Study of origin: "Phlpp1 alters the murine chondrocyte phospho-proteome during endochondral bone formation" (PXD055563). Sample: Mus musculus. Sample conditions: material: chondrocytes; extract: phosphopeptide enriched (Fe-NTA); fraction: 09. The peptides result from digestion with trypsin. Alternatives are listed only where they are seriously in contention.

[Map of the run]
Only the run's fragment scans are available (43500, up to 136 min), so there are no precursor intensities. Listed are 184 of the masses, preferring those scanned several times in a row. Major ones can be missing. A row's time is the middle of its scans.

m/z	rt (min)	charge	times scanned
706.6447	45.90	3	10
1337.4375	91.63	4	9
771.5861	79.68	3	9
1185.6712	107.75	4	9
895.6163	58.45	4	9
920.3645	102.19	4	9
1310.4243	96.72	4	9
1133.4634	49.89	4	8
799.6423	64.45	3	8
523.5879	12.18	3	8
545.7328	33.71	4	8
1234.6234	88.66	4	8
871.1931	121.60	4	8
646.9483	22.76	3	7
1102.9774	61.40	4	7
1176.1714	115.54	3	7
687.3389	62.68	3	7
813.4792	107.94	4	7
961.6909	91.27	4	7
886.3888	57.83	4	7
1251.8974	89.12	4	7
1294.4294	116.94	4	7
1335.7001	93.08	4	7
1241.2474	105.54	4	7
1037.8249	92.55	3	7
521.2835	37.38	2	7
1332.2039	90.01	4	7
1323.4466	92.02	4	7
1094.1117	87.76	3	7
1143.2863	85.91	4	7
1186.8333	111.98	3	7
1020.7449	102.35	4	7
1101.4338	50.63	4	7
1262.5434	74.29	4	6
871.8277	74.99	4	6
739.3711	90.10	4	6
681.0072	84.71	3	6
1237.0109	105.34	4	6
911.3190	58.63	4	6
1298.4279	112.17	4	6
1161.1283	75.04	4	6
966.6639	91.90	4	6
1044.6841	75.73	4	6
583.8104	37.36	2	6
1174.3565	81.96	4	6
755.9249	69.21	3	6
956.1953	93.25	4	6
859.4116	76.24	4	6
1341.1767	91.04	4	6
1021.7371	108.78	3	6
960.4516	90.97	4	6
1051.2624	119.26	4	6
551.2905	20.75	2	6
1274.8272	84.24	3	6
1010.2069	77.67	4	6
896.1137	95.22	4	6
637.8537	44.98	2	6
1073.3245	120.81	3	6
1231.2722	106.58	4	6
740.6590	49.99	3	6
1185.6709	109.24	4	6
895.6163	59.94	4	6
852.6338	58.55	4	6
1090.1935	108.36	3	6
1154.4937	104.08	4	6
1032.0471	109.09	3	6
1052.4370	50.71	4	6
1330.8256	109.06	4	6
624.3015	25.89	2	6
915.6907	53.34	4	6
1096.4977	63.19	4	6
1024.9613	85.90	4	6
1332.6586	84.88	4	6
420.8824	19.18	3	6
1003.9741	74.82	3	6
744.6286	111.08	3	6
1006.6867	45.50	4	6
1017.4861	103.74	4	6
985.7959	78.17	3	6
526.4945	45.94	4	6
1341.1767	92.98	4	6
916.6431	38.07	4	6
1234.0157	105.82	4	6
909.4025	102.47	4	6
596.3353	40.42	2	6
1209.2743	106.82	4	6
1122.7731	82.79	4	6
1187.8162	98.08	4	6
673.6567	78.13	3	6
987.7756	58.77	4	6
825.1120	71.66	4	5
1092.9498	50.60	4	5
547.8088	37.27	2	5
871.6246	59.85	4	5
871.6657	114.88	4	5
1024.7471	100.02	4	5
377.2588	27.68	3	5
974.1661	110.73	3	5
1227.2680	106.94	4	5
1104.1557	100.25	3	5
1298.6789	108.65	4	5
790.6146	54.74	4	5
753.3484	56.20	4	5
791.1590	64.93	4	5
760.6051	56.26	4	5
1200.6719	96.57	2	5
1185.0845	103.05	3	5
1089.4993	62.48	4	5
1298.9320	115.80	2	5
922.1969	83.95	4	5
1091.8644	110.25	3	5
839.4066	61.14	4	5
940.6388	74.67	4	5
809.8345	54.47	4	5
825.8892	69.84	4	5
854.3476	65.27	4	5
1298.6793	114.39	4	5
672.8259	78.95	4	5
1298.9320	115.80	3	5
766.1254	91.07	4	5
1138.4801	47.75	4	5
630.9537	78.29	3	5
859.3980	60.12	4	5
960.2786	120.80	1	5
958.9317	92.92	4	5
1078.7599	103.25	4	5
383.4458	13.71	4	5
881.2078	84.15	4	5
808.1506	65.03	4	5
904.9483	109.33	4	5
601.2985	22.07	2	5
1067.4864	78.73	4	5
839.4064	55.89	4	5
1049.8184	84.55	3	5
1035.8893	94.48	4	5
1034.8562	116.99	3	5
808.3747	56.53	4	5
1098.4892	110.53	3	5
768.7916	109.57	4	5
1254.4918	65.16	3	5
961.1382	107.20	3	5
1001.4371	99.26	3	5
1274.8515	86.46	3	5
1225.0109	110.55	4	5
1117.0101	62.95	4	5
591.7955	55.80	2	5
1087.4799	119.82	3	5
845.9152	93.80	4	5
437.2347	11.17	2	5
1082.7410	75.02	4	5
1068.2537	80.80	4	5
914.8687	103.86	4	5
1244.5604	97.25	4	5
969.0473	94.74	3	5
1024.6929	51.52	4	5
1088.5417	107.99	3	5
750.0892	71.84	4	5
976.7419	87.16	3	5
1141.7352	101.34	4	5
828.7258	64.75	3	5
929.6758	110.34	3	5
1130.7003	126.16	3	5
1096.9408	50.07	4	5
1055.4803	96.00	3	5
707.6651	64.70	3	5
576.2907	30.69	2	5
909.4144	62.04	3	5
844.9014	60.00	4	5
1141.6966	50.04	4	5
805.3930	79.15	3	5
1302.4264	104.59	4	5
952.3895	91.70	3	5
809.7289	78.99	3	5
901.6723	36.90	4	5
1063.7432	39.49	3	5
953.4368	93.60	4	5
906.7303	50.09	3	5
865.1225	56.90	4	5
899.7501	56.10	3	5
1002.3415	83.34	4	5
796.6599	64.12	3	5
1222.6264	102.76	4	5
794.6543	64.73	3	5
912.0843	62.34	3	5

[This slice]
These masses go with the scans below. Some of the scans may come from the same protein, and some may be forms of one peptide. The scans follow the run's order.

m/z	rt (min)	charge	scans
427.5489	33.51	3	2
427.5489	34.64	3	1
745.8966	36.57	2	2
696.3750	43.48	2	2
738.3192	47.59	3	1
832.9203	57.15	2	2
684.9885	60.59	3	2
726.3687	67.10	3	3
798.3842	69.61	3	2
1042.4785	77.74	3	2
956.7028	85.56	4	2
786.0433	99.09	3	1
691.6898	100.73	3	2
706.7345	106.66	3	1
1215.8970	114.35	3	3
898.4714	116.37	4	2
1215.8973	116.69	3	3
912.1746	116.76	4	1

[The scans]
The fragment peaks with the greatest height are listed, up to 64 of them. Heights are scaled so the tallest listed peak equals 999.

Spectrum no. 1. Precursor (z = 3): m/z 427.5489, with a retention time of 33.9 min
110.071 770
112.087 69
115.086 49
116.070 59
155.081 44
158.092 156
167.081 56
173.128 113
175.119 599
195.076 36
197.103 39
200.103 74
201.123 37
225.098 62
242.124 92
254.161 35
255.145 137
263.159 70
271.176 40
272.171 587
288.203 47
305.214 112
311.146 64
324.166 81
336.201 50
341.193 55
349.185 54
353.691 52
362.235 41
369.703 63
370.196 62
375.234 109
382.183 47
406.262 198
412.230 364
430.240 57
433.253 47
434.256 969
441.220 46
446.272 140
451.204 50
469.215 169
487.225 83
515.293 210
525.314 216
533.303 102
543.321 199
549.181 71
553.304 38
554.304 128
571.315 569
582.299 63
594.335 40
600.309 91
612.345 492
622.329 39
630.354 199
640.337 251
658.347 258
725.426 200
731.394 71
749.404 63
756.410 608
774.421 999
Assigned peaks: y1 +R 175.119, y2 +P 272.171, b1 +[TMTpro]-E 434.256, b2 +H 571.315, b3 +S 658.347, y1-NH3 158.092, y2-H2O 254.161, y2-NH3 255.145, y3-H3PO4 341.193, y4-H3PO4 412.230, y5-H3PO4 525.314, y5-H3PO4 2+ 263.159, y6-H3PO4 612.345, y7-H3PO4 749.404, b2-H2O 553.304, b3-H2O 640.337, a1 406.262, a2 543.321, a3 630.354, SL-CO internal 173.128, HS-CO internal 197.103, SL internal 201.123, HS internal 225.098, H immonium 110.071, R-NH3 immonium 112.087, tag ion 305.214
Match: [TMTpro]-EHSLAS[Phospho]PR (99%)
Protein: Zinc finger protein 830 (Znf830, Q8R1N0)

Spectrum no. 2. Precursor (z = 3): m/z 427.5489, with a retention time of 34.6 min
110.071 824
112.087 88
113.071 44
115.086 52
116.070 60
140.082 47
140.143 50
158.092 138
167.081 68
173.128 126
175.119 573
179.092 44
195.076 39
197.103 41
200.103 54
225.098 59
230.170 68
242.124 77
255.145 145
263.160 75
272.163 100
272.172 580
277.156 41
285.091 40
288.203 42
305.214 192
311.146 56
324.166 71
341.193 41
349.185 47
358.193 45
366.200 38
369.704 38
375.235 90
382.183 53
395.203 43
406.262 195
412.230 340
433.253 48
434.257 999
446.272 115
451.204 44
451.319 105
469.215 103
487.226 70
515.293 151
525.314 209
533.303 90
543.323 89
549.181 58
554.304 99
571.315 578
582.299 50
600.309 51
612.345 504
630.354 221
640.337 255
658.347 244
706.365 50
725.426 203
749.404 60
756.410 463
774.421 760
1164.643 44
The same precursor as scan 1. The peaks in common include scan 1's b1, b2, b3, y1 and y2.
Assigned peaks: y1 +R 175.119, y2 +P 272.172, b1 +[TMTpro]-E 434.257, b2 +H 571.315, b3 +S 658.347, y1-NH3 158.092, y2-NH3 255.145, y3-H3PO4 341.193, y4-H3PO4 412.230, y5-H3PO4 525.314, y5-H3PO4 2+ 263.160, y6-H3PO4 612.345, y7-H3PO4 749.404, b2-H2O 2+ 277.156, b3-H2O 640.337, a1 406.262, a2 543.323, a3 630.354, HS-CO internal 197.103, HS internal 225.098, H immonium 110.071, R-NH3 immonium 112.087, tag ion 305.214
Match: [TMTpro]-EHSLAS[Phospho]PR (99%)
Protein: Zinc finger protein 830 (Znf830, Q8R1N0)

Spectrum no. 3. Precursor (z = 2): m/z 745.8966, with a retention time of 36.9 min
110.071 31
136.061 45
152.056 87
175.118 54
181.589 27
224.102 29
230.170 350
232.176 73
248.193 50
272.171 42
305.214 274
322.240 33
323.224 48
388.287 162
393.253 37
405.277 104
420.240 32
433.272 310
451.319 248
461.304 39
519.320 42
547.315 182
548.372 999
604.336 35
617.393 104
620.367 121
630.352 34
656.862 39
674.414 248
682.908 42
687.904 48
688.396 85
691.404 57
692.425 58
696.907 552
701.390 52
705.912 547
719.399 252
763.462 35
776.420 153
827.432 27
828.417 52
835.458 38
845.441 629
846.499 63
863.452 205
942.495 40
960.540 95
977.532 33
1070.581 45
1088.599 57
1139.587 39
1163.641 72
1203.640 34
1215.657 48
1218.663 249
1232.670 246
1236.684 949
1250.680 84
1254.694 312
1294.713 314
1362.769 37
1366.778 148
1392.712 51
Assigned peaks: y1 +K[TMTpro] 451.319, y2 +P 548.372, b1 +[TMTpro]-Q 433.272, b2 +N 547.315, b4 +TA 719.399, b5 +G 776.420, y3-H3PO4 617.393, y4-H3PO4 674.414, y6-H3PO4 846.499, y7-H3PO4 960.540, b3-H2O 630.352, b4-H2O 701.390, b6-H3PO4 845.441, b7-H3PO4 942.495, a1 405.277, a2 519.320, a3 620.367, a4 691.404, parent-H3PO4 2+ 696.907, tag ion 305.214
Match: [TMTpro]-QNTAGS[Phospho]PK[TMTpro] (99%)
Protein: Partitioning defective 3 homolog (Pard3, Q99NH2)

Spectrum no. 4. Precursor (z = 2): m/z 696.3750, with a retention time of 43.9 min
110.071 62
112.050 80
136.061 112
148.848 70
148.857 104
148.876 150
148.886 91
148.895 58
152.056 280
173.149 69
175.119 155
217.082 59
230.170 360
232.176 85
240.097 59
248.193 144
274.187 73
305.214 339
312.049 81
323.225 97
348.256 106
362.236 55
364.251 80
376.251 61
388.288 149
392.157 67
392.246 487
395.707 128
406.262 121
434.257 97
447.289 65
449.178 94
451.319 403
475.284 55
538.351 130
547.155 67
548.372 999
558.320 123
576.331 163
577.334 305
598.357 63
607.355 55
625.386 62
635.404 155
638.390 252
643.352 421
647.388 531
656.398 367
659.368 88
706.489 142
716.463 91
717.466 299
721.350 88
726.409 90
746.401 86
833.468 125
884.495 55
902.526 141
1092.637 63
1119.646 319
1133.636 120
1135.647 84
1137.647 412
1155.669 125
Assigned peaks: y1 +K[TMTpro] 451.319, y2 +P 548.372, y3 +S 635.404, b1 +[TMTpro]-S 392.246, b3 +PS 576.331, y6-H3PO4 902.526, b3-H2O 558.320, b4-H3PO4 659.368, b5-H3PO4 746.401, a1 364.251, parent-H3PO4 2+ 647.388, tag ion 305.214
Match: [TMTpro]-SPST[Phospho]SPK[TMTpro] (80%) / [TMTpro]-SPSTS[Phospho]PK[TMTpro] (10%) / [TMTpro]-SPS[Phospho]TSPK[TMTpro] (10%)
Localization is not certain.
Protein: Transmembrane protein 209 (Tmem209, Q8BRG8)

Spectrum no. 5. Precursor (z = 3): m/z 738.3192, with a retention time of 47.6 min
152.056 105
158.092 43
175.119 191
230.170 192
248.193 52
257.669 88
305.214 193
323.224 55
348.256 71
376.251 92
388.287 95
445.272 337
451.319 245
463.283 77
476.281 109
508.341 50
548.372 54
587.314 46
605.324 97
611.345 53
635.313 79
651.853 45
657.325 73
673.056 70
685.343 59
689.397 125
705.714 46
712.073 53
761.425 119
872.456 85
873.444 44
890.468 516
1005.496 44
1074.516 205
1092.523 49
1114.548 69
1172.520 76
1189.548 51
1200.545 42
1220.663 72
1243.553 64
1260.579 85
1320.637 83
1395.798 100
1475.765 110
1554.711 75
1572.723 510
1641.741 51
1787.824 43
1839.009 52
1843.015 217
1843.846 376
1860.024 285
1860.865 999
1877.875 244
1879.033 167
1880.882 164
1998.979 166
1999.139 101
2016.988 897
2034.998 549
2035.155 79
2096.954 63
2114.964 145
Assigned peaks: y1 +R 175.119, y4 +SLT 476.281, y5 +E 605.324, y6 +R 761.425, y7 +E 890.468, y8 +D 1005.496, b1 +[TMTpro]-A 376.251, b2 +S 463.283, y1-NH3 158.092, y5-H2O 587.314, y7-H2O 872.456, y7-NH3 873.444, y9-H3PO4 1074.516, y10-H3PO4 1189.548, y11-H3PO4 1260.579, b2-H2O 445.272, a1 348.256, tag ion 305.214
Match: [TMTpro]-ASPS[Phospho]QADS[Phospho]DERESLTR (50%) / [TMTpro]-AS[Phospho]PSQADS[Phospho]DERESLTR (30%) / [TMTpro]-AS[Phospho]PS[Phospho]QADSDERESLTR (20%)
Localization is not certain.
Protein: Zinc finger E-box-binding homeobox 1 (Zeb1, Q64318)

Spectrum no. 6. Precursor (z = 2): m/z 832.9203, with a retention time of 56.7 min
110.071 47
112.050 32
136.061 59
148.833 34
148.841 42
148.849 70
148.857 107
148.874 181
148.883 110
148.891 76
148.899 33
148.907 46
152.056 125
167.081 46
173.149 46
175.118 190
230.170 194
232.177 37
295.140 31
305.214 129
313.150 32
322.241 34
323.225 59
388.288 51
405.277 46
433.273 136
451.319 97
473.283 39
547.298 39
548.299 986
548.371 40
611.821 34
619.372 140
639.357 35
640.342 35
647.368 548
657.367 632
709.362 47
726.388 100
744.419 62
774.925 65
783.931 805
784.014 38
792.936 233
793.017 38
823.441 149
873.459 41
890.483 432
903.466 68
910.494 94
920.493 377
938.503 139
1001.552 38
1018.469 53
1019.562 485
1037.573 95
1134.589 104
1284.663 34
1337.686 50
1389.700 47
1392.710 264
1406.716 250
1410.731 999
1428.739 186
Assigned peaks: y1 +R 175.118, y4 +QVA 473.283, y6 +PS 657.367, y9 +PPS[Phospho] 1018.469, b1 +[TMTpro]-Q 433.273, b2 +D 548.299, b3 +V 647.368, b4 +P 744.419, y6-H2O 639.357, y6-NH3 640.342, y7-H3PO4 726.388, y8-H3PO4 823.441, y9-H3PO4 920.493, y10-H3PO4 1019.562, y11-H3PO4 1134.589, b6-H3PO4 910.494, a1 405.277, a3 619.372, parent-H3PO4 2+ 783.931, PSQ-H2O internal 295.140, PSQ internal 313.150, tag ion 305.214
Match: [TMTpro]-QDVPPS[Phospho]PSQVAR (99%)
Protein: Partitioning defective 3 homolog (Pard3, Q99NH2)

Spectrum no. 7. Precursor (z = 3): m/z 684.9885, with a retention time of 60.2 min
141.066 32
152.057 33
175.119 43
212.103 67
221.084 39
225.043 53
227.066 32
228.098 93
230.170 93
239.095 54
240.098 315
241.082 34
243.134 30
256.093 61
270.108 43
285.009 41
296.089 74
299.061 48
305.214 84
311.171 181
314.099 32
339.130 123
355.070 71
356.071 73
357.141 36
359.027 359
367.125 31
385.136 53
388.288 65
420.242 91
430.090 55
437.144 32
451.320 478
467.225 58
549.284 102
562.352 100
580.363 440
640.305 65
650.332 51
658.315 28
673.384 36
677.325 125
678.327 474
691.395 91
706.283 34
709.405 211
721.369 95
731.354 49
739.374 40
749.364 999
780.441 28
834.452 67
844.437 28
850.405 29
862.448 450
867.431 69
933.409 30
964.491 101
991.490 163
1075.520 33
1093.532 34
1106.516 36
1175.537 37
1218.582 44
Assigned peaks: y1 +K[TMTpro] 451.320, y2 +E 580.363, y3 +E 709.405, y4 +A 780.441, b1 +[TMTpro]-D 420.242, b2 +E 549.284, b3 +E 678.327, b4 +A 749.364, b5 +L 862.448, b6 +E 991.490, b7 +D 1106.516, y2-H2O 562.352, y3-H2O 691.395, y6-H3PO4 964.491, y7-H3PO4 1093.532, b4-H2O 731.354, b5-H2O 844.437, b8-H3PO4 1175.537, a3 650.332, a4 721.369, a5 834.452, LE internal 243.134, tag ion 305.214
Match: [TMTpro]-DEEALEDS[Phospho]AEEK[TMTpro] (99%)
Protein: Caveolae-associated protein 2 (Cavin2, Q63918)

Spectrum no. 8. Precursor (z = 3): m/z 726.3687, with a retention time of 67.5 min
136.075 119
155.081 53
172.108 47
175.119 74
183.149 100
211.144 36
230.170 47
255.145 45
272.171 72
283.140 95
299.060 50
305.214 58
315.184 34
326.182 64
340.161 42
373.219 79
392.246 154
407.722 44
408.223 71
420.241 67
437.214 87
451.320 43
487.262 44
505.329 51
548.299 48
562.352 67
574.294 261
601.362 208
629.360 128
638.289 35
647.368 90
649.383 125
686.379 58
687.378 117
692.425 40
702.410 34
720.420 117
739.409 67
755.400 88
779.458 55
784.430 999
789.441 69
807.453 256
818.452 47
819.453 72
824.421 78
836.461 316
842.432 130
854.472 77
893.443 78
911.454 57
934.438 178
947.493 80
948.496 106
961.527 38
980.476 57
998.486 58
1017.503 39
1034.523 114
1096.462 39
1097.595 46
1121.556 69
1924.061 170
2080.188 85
Assigned peaks: y1 +R 175.119, y3 +PT 373.219, y8 934.438, b1 +[TMTpro]-S 392.246, b2 +I 505.329, b3 +G 562.352, b4 +S 649.383, b5 +A 720.420, b6 +S 807.453, b8 +PG 961.527, y7-H3PO4 739.409, y8-H3PO4 836.461, b5-H2O 702.410, b6-H2O 789.441, b10-H2O 1097.595, a5 692.425, a6 779.458, PGQ internal 283.140, GPGQ internal 340.161, PGPGQ internal 437.214, tag ion 305.214
Match: [TMTpro]-SIGSASPGPGQPPLSS[Phospho]PTR (75%) / [TMTpro]-SIGSASPGPGQPPLS[Phospho]SPTR (15%)
Localization is not certain.
Protein: Palmitoyltransferase ZDHHC5 (Zdhhc5, Q8VDZ4)

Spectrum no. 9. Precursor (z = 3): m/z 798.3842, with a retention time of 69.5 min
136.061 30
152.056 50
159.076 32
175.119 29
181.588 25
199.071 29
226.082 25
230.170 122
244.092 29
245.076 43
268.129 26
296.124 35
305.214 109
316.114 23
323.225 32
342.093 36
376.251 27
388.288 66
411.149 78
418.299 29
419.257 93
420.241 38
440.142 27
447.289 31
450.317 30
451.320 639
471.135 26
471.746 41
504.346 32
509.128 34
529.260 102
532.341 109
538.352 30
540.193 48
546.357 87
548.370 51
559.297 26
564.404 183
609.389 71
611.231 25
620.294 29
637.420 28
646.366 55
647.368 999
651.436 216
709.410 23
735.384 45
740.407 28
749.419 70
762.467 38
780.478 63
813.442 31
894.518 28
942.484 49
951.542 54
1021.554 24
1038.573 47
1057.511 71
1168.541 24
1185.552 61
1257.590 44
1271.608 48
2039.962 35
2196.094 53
Assigned peaks: y1 +K[TMTpro] 451.320, y2 +I 564.404, y3 +S 651.436, y4 +E 780.478, y5 +N 894.518, y6 +G 951.542, y7 +S 1038.573, b1 +[TMTpro]-N 419.257, b2 +L 532.341, b3 +D 647.368, y4-H2O 762.467, y7-NH3 1021.554, b5-H3PO4 813.442, b6-H3PO4 942.484, b7-H3PO4 1057.511, b9-H3PO4 1257.590, a2 504.346, AS internal 159.076, NE-H2O internal 226.082, NE internal 244.092, ED internal 245.076, DEA internal 316.114, DPS[Phospho]E internal 509.128, tag ion 305.214
Match: [TMTpro]-NLDPS[Phospho]EDEASGNESIK[TMTpro] (99%)
Protein: Centromere protein U (Cenpu, Q8C4M7)

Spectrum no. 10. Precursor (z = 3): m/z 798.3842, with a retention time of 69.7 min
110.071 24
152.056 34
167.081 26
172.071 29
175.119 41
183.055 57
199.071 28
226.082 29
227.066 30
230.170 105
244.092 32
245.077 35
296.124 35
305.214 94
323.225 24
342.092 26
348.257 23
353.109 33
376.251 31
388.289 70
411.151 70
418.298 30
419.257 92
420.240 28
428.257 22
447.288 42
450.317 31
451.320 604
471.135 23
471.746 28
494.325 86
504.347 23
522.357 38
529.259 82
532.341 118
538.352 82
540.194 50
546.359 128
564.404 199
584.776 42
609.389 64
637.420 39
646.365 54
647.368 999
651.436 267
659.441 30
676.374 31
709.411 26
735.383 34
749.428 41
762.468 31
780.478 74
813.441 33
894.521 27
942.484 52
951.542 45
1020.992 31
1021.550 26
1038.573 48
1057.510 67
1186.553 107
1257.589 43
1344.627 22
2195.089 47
Same precursor as scan 9 and at about the same time. Recurring here: that scan's b3, y1, y2, y3, y4, y5, y6 and y7.
Assigned peaks: y1 +K[TMTpro] 451.320, y2 +I 564.404, y3 +S 651.436, y4 +E 780.478, y5 +N 894.521, y6 +G 951.542, y7 +S 1038.573, b1 +[TMTpro]-N 419.257, b2 +L 532.341, b3 +D 647.368, y4-H2O 762.468, y7-NH3 1021.550, b5-H3PO4 813.441, b6-H3PO4 942.484, b7-H3PO4 1057.510, b8-H3PO4 1186.553, b9-H3PO4 1257.589, b10-H3PO4 1344.627, a2 504.347, GN internal 172.071, NE-H2O internal 226.082, ED-H2O internal 227.066, NE internal 244.092, ED internal 245.077, tag ion 305.214
Match: [TMTpro]-NLDPS[Phospho]EDEASGNESIK[TMTpro] (99%)
Protein: Centromere protein U (Cenpu, Q8C4M7)

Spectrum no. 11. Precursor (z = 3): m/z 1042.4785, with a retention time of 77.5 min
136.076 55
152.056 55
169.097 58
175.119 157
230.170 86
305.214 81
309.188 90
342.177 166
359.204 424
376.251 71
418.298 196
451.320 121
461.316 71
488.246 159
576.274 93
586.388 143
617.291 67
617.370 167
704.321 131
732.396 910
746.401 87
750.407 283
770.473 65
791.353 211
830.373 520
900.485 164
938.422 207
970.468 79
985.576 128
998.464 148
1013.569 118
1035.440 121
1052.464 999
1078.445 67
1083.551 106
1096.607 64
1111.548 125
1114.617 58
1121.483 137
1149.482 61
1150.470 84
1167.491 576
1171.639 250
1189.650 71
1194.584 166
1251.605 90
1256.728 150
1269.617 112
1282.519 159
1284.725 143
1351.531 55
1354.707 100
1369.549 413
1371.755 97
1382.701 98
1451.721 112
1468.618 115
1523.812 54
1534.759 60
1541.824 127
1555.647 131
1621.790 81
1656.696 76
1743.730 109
Assigned peaks: y1 +R 175.119, y3 +PS 359.204, y4 +E 488.246, y5 +E 617.291, y6 +S 704.321, y7 +S 791.353, y8 +F 938.422, y9 +N 1052.464, y10 +N[Deamidated] 1167.491, y11 +D 1282.519, y12 +S 1369.549, y13 +V 1468.618, y14 +S 1555.647, y15 +T 1656.696, b1 +[TMTpro]-R 461.316, b4 +SSD 750.407, b9 1189.650, y3-NH3 342.177, y9-NH3 1035.440, y10-H2O 1149.482, y10-NH3 1150.470, y12-H2O 1351.531, b3-H2O 617.370, b3-H2O 2+ 309.188, b4-H2O 732.396, b6-H2O 900.485, b7-H2O 1013.569, b8-H2O 1114.617, b9-H2O 1171.639, b10-H2O 1284.725, b11-H3PO4 1371.755, b11-H2O 1451.721, PA internal 169.097, tag ion 305.214
Match: [TMTpro]-RSSDPALTGLS[Phospho]TSVSDN[Deamidated]NFSSEEPSR (90%)
Protein: Partitioning defective 3 homolog (Pard3, Q99NH2)

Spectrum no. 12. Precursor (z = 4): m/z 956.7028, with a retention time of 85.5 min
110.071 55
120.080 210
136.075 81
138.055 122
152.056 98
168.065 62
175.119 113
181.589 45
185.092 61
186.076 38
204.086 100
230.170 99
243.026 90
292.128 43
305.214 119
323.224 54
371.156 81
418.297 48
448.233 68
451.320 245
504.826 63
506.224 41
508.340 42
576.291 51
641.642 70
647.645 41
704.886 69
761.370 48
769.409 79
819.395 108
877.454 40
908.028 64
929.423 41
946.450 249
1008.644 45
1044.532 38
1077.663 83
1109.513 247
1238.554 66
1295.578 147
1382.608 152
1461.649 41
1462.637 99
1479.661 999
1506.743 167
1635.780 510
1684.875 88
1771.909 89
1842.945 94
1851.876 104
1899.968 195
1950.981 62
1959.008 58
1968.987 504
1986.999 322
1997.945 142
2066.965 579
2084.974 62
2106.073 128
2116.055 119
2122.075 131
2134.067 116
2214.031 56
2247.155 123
Assigned peaks: y1 +R 175.119, y3 +C[Carbamidomethyl]L 448.233, y4 +Q 576.291, y6 +GQ 761.370, y8 +QG 946.450, y9 +Y 1109.513, y10 +E 1238.554, y11 +G 1295.578, y12 +S 1382.608, y13 +P 1479.661, b3 +[TMTpro]-RK[TMTpro]D 1008.644, b3 2+ 504.826, b7 1506.743, b8 +E 1635.780, b11 3+ +FSA 647.645, b12 +G 1997.945, b13 +S 2084.974, y8-NH3 929.423, y13-H2O 1461.649, y13-NH3 1462.637, b4-H3PO4 1077.663, b7-H3PO4 2+ 704.886, b8-H3PO4 2+ 769.409, b9-H3PO4 1684.875, b10-H3PO4 1771.909, b10-H2O 1851.876, b11-H3PO4 1842.945, b12-H3PO4 1899.968, b13-H3PO4 1986.999, b13-H2O 2066.965, b14-H3PO4 2134.067, b14-H2O 2214.031, b15-H3PO4 2247.155, PS internal 185.092, YQ internal 292.128, PSGE internal 371.156, F immonium 120.080, Y immonium 136.075, tag ion 305.214
Match: [TMTpro]-RK[TMTpro]DS[Phospho]SEDEFSAGSFLPSGEYQGGQQC[Carbamidomethyl]LR (55%) / [TMTpro]-RK[TMTpro]DSS[Phospho]EDEFSAGSFLPSGEYQGGQQC[Carbamidomethyl]LR (40%)
Localization is not certain.
Protein: FERM, RhoGEF and pleckstrin domain protein 2 (Farp2, D3Z4C0)

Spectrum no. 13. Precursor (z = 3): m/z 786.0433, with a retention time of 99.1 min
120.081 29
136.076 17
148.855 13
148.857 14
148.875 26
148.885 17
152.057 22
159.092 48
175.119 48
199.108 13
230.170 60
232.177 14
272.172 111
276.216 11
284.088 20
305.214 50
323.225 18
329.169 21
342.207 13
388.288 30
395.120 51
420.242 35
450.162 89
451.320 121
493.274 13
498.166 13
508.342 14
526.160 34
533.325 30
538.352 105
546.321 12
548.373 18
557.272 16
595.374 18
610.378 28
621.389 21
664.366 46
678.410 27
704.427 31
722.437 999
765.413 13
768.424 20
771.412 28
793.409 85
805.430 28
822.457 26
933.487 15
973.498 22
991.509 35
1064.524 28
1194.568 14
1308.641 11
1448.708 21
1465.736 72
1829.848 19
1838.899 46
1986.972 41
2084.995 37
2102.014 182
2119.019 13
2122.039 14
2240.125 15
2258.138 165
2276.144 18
Assigned peaks: y1 +R 175.119, y2 +P 272.172, b1 +[TMTpro]-D 420.242, b2 +L 533.325, b3 +M 664.366, b4 +E 793.409, b6 +PT 991.509, b8 +WM 1308.641, y5-H3PO4 610.378, y7-H3PO4 822.457, y12-H3PO4 1465.736, y15-H3PO4 1838.899, b6-H2O 973.498, b14-H3PO4 1986.972, a4 765.413, W immonium 159.092, tag ion 305.214
Match: [TMTpro]-DLMEPTWMQPDRLS[Phospho]PR (99%)
Protein: Centrosome-associated protein 350 (Cep350, E9Q309)

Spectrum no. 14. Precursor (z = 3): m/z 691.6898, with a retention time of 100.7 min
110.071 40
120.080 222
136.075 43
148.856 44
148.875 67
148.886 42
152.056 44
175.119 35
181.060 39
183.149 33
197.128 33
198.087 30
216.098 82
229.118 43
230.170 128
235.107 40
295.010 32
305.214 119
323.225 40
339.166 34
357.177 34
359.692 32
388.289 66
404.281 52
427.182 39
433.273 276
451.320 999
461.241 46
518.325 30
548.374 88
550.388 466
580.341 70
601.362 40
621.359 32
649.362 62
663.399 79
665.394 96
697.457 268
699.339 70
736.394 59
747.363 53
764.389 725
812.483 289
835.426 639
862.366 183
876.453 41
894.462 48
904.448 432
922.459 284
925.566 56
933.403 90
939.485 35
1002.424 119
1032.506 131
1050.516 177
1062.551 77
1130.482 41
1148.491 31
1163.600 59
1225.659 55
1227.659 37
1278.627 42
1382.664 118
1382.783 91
Assigned peaks: y1 +K[TMTpro] 451.320, y2 +V 550.388, y3 +F 697.457, y4 +D 812.483, y5 +L 925.566, y10 2+ 747.363, b1 +[TMTpro]-Q 433.273, b2 +F 580.341, b4 +S[Phospho]D 862.366, b5 +A 933.403, b7 +SQ 1148.491, b3-H3PO4 649.362, b4-H3PO4 764.389, b5-H3PO4 835.426, b6-H3PO4 922.459, b6-H2O 1002.424, b7-H3PO4 1050.516, b7-H2O 1130.482, b8-H3PO4 1163.600, b9-H3PO4 1278.627, SQ-H2O internal 198.087, SQ internal 216.098, LD internal 229.118, QLD internal 357.177, F immonium 120.080, tag ion 305.214
Match: [TMTpro]-QFS[Phospho]DASQLDFVK[TMTpro] (99%)
Protein: Partitioning defective 3 homolog (Pard3, Q99NH2)

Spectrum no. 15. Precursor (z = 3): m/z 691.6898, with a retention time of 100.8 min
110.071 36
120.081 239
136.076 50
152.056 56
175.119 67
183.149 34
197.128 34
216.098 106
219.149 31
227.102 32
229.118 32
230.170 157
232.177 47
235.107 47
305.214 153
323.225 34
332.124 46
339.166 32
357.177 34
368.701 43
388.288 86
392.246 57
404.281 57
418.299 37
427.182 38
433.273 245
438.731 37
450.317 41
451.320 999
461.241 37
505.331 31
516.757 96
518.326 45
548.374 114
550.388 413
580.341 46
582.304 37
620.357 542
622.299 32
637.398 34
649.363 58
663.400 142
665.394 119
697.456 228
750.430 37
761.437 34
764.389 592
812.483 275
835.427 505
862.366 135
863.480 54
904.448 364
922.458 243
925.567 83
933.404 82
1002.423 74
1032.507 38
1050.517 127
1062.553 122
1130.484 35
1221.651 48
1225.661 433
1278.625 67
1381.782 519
The same precursor as scan 14 and at about the same time. Shared peaks include that scan's b2, b4, b5, y1, y2, y3, y4 and y5.
Assigned peaks: y1 +K[TMTpro] 451.320, y2 +V 550.388, y3 +F 697.456, y4 +D 812.483, y5 +L 925.567, b1 +[TMTpro]-Q 433.273, b2 +F 580.341, b4 +S[Phospho]D 862.366, b5 +A 933.404, b3-H3PO4 649.363, b4-H3PO4 764.389, b5-H3PO4 835.427, b6-H3PO4 922.458, b6-H2O 1002.423, b7-H3PO4 1050.517, b7-H2O 1130.484, b9-H3PO4 1278.625, SQ internal 216.098, LD internal 229.118, QLD internal 357.177, F immonium 120.081, tag ion 305.214
Match: [TMTpro]-QFS[Phospho]DASQLDFVK[TMTpro] (99%)
Protein: Partitioning defective 3 homolog (Pard3, Q99NH2)

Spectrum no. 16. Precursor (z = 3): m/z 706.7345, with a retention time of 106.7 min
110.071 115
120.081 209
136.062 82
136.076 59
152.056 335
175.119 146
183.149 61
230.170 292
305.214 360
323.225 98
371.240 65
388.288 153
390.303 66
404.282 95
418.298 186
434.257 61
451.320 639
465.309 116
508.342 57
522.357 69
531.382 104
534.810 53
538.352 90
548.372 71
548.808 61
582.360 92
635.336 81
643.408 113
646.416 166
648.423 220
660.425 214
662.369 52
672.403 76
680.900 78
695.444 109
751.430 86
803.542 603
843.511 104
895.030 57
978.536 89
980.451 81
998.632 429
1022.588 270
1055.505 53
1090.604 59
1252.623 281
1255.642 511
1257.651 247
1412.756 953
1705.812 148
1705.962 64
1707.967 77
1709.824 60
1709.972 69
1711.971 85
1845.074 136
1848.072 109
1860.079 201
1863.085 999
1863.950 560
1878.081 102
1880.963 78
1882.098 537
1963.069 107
Assigned peaks: y1 +K[TMTpro] 451.320, y2 +M 582.360, y3 +L 695.444, y6 +PTE 1022.588, b1 +[TMTpro]-L 418.298, b2 +L 531.382, b3 +E 660.425, b5 2+ +LR 465.309, b6 2+ +S[Phospho] 548.808, y9-H3PO4 2+ 680.900, b6-H3PO4 998.632, a1 390.303, tag ion 305.214
Match: [TMTpro]-LLELRS[Phospho]PTELMK[TMTpro] (99%)
Protein: Centrosome-associated protein 350 (Cep350, E9Q309)

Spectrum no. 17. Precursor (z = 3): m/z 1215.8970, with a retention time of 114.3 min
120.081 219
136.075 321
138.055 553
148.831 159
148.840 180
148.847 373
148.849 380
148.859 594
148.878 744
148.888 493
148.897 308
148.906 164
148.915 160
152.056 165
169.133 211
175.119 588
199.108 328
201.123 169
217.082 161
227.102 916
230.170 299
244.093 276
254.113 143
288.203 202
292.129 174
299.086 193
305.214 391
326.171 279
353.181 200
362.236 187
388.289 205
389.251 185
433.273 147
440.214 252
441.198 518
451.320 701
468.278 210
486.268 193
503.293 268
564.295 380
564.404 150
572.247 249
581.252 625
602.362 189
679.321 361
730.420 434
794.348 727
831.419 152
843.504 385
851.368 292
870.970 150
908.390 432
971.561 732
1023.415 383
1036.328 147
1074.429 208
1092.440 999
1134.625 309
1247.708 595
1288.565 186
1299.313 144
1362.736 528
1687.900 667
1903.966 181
Assigned peaks: y1 +R 175.119, y2 +L 288.203, y3 +T 389.251, y4 +N 503.293, y5 +V 602.362, y6 +Q 730.420, y7 +L 843.504, y8 +Q 971.561, y9 +Y 1134.625, y10 +L 1247.708, y11 +D 1362.736, y14 +PEV 1687.900, y16 +DT 1903.966, b1 +[TMTpro]-G 362.236, b3 +SD 564.295, b4 +D 679.321, b5 +D 794.348, b6 +G 851.368, b7 +G 908.390, b8 +D 1023.415, y4-NH3 486.268, b9-H3PO4 1092.440, b11-H3PO4 1288.565, TP internal 199.108, DT internal 217.082, PE internal 227.102, QD internal 244.093, YQ internal 292.129, PEV internal 326.171, PVQD internal 440.214, PEVD internal 441.198, Y immonium 136.075, tag ion 305.214
Match: [TMTpro]-GSDDDGGDS[Phospho]PVQDIDTPEVDLYQLQVNTLR (98%)
Protein: Histone deacetylase complex subunit SAP30 (Sap30, O88574)

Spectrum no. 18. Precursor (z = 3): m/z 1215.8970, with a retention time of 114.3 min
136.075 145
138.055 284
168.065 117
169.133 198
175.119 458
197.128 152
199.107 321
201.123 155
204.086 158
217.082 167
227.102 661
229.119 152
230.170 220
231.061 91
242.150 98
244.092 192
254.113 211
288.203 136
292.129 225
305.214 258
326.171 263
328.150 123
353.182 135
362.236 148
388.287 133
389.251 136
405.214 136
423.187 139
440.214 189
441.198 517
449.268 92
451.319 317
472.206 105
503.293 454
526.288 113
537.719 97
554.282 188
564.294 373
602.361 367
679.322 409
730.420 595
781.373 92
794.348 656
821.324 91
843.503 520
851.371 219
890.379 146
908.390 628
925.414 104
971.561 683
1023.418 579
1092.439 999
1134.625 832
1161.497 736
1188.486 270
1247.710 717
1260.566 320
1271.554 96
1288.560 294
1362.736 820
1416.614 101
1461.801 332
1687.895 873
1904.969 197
The same precursor as scan 17 and at about the same time. Shared peaks include scan 17's y5, y6, y7, y8, y9, y10, y11 and y14.
Assigned peaks: y1 +R 175.119, y2 +L 288.203, y3 +T 389.251, y4 +N 503.293, y5 +V 602.361, y6 +Q 730.420, y7 +L 843.503, y8 +Q 971.561, y9 +Y 1134.625, y10 +L 1247.710, y11 +D 1362.736, y12 +V 1461.801, y14 +PE 1687.895, b1 +[TMTpro]-G 362.236, b2 +S 449.268, b3 +D 564.294, b4 +D 679.322, b5 +D 794.348, b6 +G 851.371, b7 +G 908.390, b8 +D 1023.418, b7-H2O 890.379, b9-H3PO4 1092.439, b11-H3PO4 1288.560, b12-H3PO4 1416.614, PV-CO internal 169.133, PV internal 197.128, TP internal 199.107, DI-CO internal 201.123, DT internal 217.082, PE internal 227.102, DI internal 229.119, DD internal 231.061, QL internal 242.150, QD internal 244.092, YQ internal 292.129, PEV internal 326.171, TPE internal 328.150, LYQ internal 405.214, PVQD internal 440.214, PEVD internal 441.198, QDID internal 472.206, PEVDL internal 554.282, Y immonium 136.075, tag ion 305.214
Match: [TMTpro]-GSDDDGGDS[Phospho]PVQDIDTPEVDLYQLQVNTLR (98%)
Protein: Histone deacetylase complex subunit SAP30 (Sap30, O88574)

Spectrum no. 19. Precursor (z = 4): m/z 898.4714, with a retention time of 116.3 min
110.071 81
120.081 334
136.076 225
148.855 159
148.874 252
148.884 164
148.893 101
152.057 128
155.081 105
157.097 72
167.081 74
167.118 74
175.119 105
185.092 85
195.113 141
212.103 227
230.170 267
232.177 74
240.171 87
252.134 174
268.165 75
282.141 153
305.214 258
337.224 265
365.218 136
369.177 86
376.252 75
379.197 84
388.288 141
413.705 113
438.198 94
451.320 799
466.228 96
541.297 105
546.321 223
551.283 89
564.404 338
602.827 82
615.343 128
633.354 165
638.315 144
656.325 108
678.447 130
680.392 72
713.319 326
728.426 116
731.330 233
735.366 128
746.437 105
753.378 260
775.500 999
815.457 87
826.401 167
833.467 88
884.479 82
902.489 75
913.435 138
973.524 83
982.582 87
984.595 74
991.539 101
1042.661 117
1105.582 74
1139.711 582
Assigned peaks: y1 +K[TMTpro] 451.320, y2 +L 564.404, y3 +N 678.447, y4 +P 775.500, y7 +PGL 1042.661, y8 +P 1139.711, b4 731.330, b3-H3PO4 546.321, b4-H3PO4 633.354, b4-H2O 713.319, b5-H3PO4 746.437, b5-H2O 826.401, b6-H3PO4 833.467, b6-H2O 913.435, b8-H3PO4 991.539, b9-H3PO4 1105.582, PG internal 155.081, PS-CO internal 157.097, PS-H2O internal 167.081, PP-CO internal 167.118, PS internal 185.092, PP internal 195.113, PN internal 212.103, PPG internal 252.134, PGL internal 268.165, PPGL internal 365.218, PPSS internal 369.177, PPPS internal 379.197, PPPSS internal 466.228, F immonium 120.081, Y immonium 136.076, tag ion 305.214
Match: [TMTpro]-TS[Phospho]ASLSSANVSFYPPPSSSLSPPGLPNLK[TMTpro] (75%) / [TMTpro]-T[Phospho]SASLSSANVSFYPPPSSSLSPPGLPNLK[TMTpro] (15%)
Localization is not certain.
Protein: FERM, RhoGEF and pleckstrin domain protein 2 (Farp2, D3Z4C0)

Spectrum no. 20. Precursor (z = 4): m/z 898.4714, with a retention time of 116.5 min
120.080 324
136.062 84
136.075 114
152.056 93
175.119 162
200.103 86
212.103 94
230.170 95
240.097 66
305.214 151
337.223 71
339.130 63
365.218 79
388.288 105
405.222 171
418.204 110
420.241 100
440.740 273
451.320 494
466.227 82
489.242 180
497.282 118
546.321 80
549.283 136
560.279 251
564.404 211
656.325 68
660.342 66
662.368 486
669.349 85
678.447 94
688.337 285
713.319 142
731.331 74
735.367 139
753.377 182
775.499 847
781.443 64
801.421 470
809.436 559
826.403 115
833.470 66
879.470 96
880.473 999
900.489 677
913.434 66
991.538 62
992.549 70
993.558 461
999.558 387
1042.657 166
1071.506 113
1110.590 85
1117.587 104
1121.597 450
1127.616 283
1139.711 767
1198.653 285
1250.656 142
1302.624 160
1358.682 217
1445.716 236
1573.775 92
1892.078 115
Assigned peaks: y1 +K[TMTpro] 451.320, y2 +L 564.404, y3 +N 678.447, y4 +P 775.499, y7 +PGL 1042.657, y8 +P 1139.711, y16 1892.078, b4 731.331, b10 1302.624, b3-H3PO4 546.321, b4-H2O 713.319, b5-H2O 826.403, b6-H3PO4 833.470, b6-H2O 913.434, b8-H3PO4 991.538, b8-H2O 1071.506, PPGL internal 365.218, PPPSS internal 466.227, F immonium 120.080, Y immonium 136.075, tag ion 305.214, b8-H3PO4 isotope 992.549
Match: [TMTpro]-TS[Phospho]ASLSSANVSFYPPPSSSLSPPGLPNLK[TMTpro] (75%) / [TMTpro]-T[Phospho]SASLSSANVSFYPPPSSSLSPPGLPNLK[TMTpro] (15%)
Localization is not certain.
Protein: FERM, RhoGEF and pleckstrin domain protein 2 (Farp2, D3Z4C0)
Likely interfering peptide: [TMTpro]-DELFALEQSC[Carbamidomethyl]AQVVLQAANER/3 at m/z 899.13, with y1 175.119, y3 418.204, y4 489.242, b2 549.283, y5 560.279, b3 662.368, y6 688.337, y7 801.421, b4 809.436, b5 880.473, y8 900.489, b6 993.558, y9 999.558, y10 1127.616, y11 1198.653, b8 1250.656, y12 1358.682, y13 1445.716, y14 1573.775

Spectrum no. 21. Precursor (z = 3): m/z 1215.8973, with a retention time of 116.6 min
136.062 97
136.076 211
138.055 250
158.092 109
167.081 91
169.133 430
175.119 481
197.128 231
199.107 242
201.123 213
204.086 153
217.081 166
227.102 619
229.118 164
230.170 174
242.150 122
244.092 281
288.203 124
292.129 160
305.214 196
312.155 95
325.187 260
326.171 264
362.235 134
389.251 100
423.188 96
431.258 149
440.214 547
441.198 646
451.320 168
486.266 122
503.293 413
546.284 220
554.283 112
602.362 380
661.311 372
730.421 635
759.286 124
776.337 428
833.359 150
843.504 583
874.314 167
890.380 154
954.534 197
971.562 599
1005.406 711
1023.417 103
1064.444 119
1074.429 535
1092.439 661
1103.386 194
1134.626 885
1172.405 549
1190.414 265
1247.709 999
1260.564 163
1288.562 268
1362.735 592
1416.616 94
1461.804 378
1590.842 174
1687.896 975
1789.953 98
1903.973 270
Same precursor as scan 17, but 2 min later. A modification may sit on another residue here, which would move the fragments between the two sites. Recurring here: scan 17's y6, y7, y8, y9, y10, y11, y14 and y16.
Assigned peaks: y1 +R 175.119, y2 +L 288.203, y3 +T 389.251, y4 +N 503.293, y5 +V 602.362, y6 +Q 730.421, y7 +L 843.504, y8 +Q 971.562, y9 +Y 1134.626, y10 +L 1247.709, y11 +D 1362.735, y12 +V 1461.804, y13 +E 1590.842, y14 +P 1687.896, y16 +DT 1903.973, b1 +[TMTpro]-G 362.235, b4 +S[Phospho]DD 759.286, b5 +D 874.314, b8 +GGD 1103.386, b9 +S 1190.414, y1-NH3 158.092, y4-NH3 486.266, y8-NH3 954.534, b2-H3PO4 431.258, b3-H3PO4 546.284, b4-H3PO4 661.311, b5-H3PO4 776.337, b6-H3PO4 833.359, b7-H3PO4 890.380, b8-H3PO4 1005.406, b9-H3PO4 1092.439, b9-H2O 1172.405, b11-H3PO4 1288.562, b12-H3PO4 1416.616, PV-CO internal 169.133, PV internal 197.128, TP internal 199.107, DI-CO internal 201.123, DT internal 217.081, PE internal 227.102, DI internal 229.118, QL internal 242.150, QD internal 244.092, YQ internal 292.129, PVQ internal 325.187, PEV internal 326.171, PVQD internal 440.214, PEVD internal 441.198, PEVDL internal 554.283, Y immonium 136.076, tag ion 305.214
Match: [TMTpro]-GS[Phospho]DDDGGDSPVQDIDTPEVDLYQLQVNTLR (99%)
Protein: Histone deacetylase complex subunit SAP30 (Sap30, O88574)

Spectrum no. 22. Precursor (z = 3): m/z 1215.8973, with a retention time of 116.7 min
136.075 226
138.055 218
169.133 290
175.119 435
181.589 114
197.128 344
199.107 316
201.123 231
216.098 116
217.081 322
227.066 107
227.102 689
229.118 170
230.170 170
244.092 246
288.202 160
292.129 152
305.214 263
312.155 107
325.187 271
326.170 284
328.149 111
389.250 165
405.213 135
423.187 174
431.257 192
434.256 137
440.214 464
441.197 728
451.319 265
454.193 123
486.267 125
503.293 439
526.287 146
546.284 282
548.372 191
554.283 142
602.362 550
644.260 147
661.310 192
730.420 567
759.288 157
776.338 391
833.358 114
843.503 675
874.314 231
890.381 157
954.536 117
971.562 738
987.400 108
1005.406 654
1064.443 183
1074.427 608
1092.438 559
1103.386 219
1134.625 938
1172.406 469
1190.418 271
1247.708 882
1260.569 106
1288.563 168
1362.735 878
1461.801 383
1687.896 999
Same precursor as scan 21 and at about the same time. Recurring here: that scan's y6, y7, y8, y9, y10, y11, y12 and y14.
Assigned peaks: y1 +R 175.119, y2 +L 288.202, y3 +T 389.250, y4 +N 503.293, y5 +V 602.362, y6 +Q 730.420, y7 +L 843.503, y8 +Q 971.562, y9 +Y 1134.625, y10 +L 1247.708, y11 +D 1362.735, y12 +V 1461.801, y14 +PE 1687.896, b3 +[TMTpro]-GS[Phospho]D 644.260, b4 +D 759.288, b5 +D 874.314, b8 +GGD 1103.386, b9 +S 1190.418, y4-NH3 486.267, y8-NH3 954.536, b2-H3PO4 431.257, b3-H3PO4 546.284, b4-H3PO4 661.310, b5-H3PO4 776.338, b6-H3PO4 833.358, b7-H3PO4 890.381, b8-H3PO4 1005.406, b9-H3PO4 1092.438, b9-H2O 1172.406, b11-H3PO4 1288.563, PV-CO internal 169.133, PV internal 197.128, TP internal 199.107, DI-CO internal 201.123, NT internal 216.098, DT internal 217.081, PE internal 227.102, DI internal 229.118, QD internal 244.092, YQ internal 292.129, PVQ internal 325.187, PEV internal 326.170, TPE internal 328.149, LYQ internal 405.213, PVQD internal 440.214, PEVD internal 441.197, PEVDL internal 554.283, Y immonium 136.075, tag ion 305.214
Match: [TMTpro]-GS[Phospho]DDDGGDSPVQDIDTPEVDLYQLQVNTLR (99%)
Protein: Histone deacetylase complex subunit SAP30 (Sap30, O88574)

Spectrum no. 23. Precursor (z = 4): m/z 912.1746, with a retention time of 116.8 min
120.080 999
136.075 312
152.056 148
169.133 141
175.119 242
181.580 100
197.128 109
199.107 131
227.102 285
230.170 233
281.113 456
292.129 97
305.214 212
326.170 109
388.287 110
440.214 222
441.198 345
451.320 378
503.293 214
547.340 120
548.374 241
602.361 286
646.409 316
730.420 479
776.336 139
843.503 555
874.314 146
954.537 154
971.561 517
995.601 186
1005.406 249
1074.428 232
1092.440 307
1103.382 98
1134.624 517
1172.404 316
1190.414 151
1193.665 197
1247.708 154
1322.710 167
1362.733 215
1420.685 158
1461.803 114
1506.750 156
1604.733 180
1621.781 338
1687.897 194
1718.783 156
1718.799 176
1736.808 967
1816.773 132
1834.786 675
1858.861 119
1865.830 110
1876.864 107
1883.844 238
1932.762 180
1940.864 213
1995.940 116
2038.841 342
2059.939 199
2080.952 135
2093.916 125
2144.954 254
The same neutral mass as scan 17, at another charge, but 2 min later. A modification may sit on another residue here, which would move the fragments between the two sites. Shared peaks include scan 17's y5, y6, y7, y8, y9, y10, y11 and y14.
Assigned peaks: y1 +R 175.119, y4 +NTL 503.293, y5 +V 602.361, y6 +Q 730.420, y7 +L 843.503, y8 +Q 971.561, y9 +Y 1134.624, y10 +L 1247.708, y11 +D 1362.733, y12 +V 1461.803, y14 +PE 1687.897, b5 874.314, b8 +GGD 1103.382, b9 +S 1190.414, y8-NH3 954.537, b5-H3PO4 776.336, b8-H3PO4 1005.406, b9-H3PO4 1092.440, b9-H2O 1172.404, PEV internal 326.170, PVQD internal 440.214, PEVD internal 441.198, Y immonium 136.075, tag ion 305.214
Match: [TMTpro]-GS[Phospho]DDDGGDSPVQDIDTPEVDLYQLQVNTLR (90%)
Protein: Histone deacetylase complex subunit SAP30 (Sap30, O88574)

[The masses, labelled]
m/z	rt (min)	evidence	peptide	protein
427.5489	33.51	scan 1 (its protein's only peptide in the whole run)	[TMTpro]-EHSLAS[Phospho]PR	Znf830 (rests on one peptide)
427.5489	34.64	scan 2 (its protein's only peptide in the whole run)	[TMTpro]-EHSLAS[Phospho]PR	Znf830 (rests on one peptide)
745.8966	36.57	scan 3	[TMTpro]-QNTAGS[Phospho]PK[TMTpro]	Pard3
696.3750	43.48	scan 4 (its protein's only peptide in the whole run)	[TMTpro]-SPST[Phospho]SPK[TMTpro] (site uncertain)	Tmem209 (rests on one peptide)
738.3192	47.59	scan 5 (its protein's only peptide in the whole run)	[TMTpro]-ASPS[Phospho]QADS[Phospho]DERESLTR (site uncertain)	Zeb1 (rests on one peptide)
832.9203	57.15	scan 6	[TMTpro]-QDVPPS[Phospho]PSQVAR	Pard3
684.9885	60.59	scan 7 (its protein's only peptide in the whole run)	[TMTpro]-DEEALEDS[Phospho]AEEK[TMTpro]	Cavin2 (rests on one peptide)
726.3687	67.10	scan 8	[TMTpro]-SIGSASPGPGQPPLSS[Phospho]PTR (site uncertain)	Zdhhc5
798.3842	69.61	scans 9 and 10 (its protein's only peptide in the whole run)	[TMTpro]-NLDPS[Phospho]EDEASGNESIK[TMTpro]	Cenpu (rests on one peptide)
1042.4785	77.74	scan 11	[TMTpro]-RSSDPALTGLS[Phospho]TSVSDN[Deamidated]NFSSEEPSR	Pard3
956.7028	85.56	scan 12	[TMTpro]-RK[TMTpro]DS[Phospho]SEDEFSAGSFLPSGEYQGGQQC[Carbamidomethyl]LR (site uncertain)	Farp2
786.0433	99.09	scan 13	[TMTpro]-DLMEPTWMQPDRLS[Phospho]PR	Cep350
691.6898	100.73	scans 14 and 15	[TMTpro]-QFS[Phospho]DASQLDFVK[TMTpro]	Pard3
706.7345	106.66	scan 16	[TMTpro]-LLELRS[Phospho]PTELMK[TMTpro]	Cep350
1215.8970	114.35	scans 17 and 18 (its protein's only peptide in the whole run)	[TMTpro]-GSDDDGGDS[Phospho]PVQDIDTPEVDLYQLQVNTLR	Sap30 (rests on one peptide)
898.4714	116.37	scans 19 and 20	[TMTpro]-TS[Phospho]ASLSSANVSFYPPPSSSLSPPGLPNLK[TMTpro] (site uncertain)	Farp2
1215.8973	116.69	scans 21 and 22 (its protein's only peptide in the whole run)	[TMTpro]-GS[Phospho]DDDGGDSPVQDIDTPEVDLYQLQVNTLR	Sap30 (rests on one peptide)
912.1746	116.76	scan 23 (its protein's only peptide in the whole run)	[TMTpro]-GS[Phospho]DDDGGDSPVQDIDTPEVDLYQLQVNTLR	Sap30 (rests on one peptide)

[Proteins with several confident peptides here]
- Scans 3, 6, 11, 14 and 15: 4 peptides of Partitioning defective 3 homolog (Pard3, Q99NH2). These scans cover residues 142-167, 182-189, 832-843 and 1307-1318 of its 1333 residues.
- Scans 12, 19 and 20: 2 peptides of FERM, RhoGEF and pleckstrin domain protein 2 (Farp2, D3Z4C0). These scans cover residues 396-424 and 511-538 of its 795 residues.
- Scans 13 and 16: 2 peptides of Centrosome-associated protein 350 (Cep350, E9Q309). These scans cover residues 723-738 and 2445-2456 of its 3095 residues.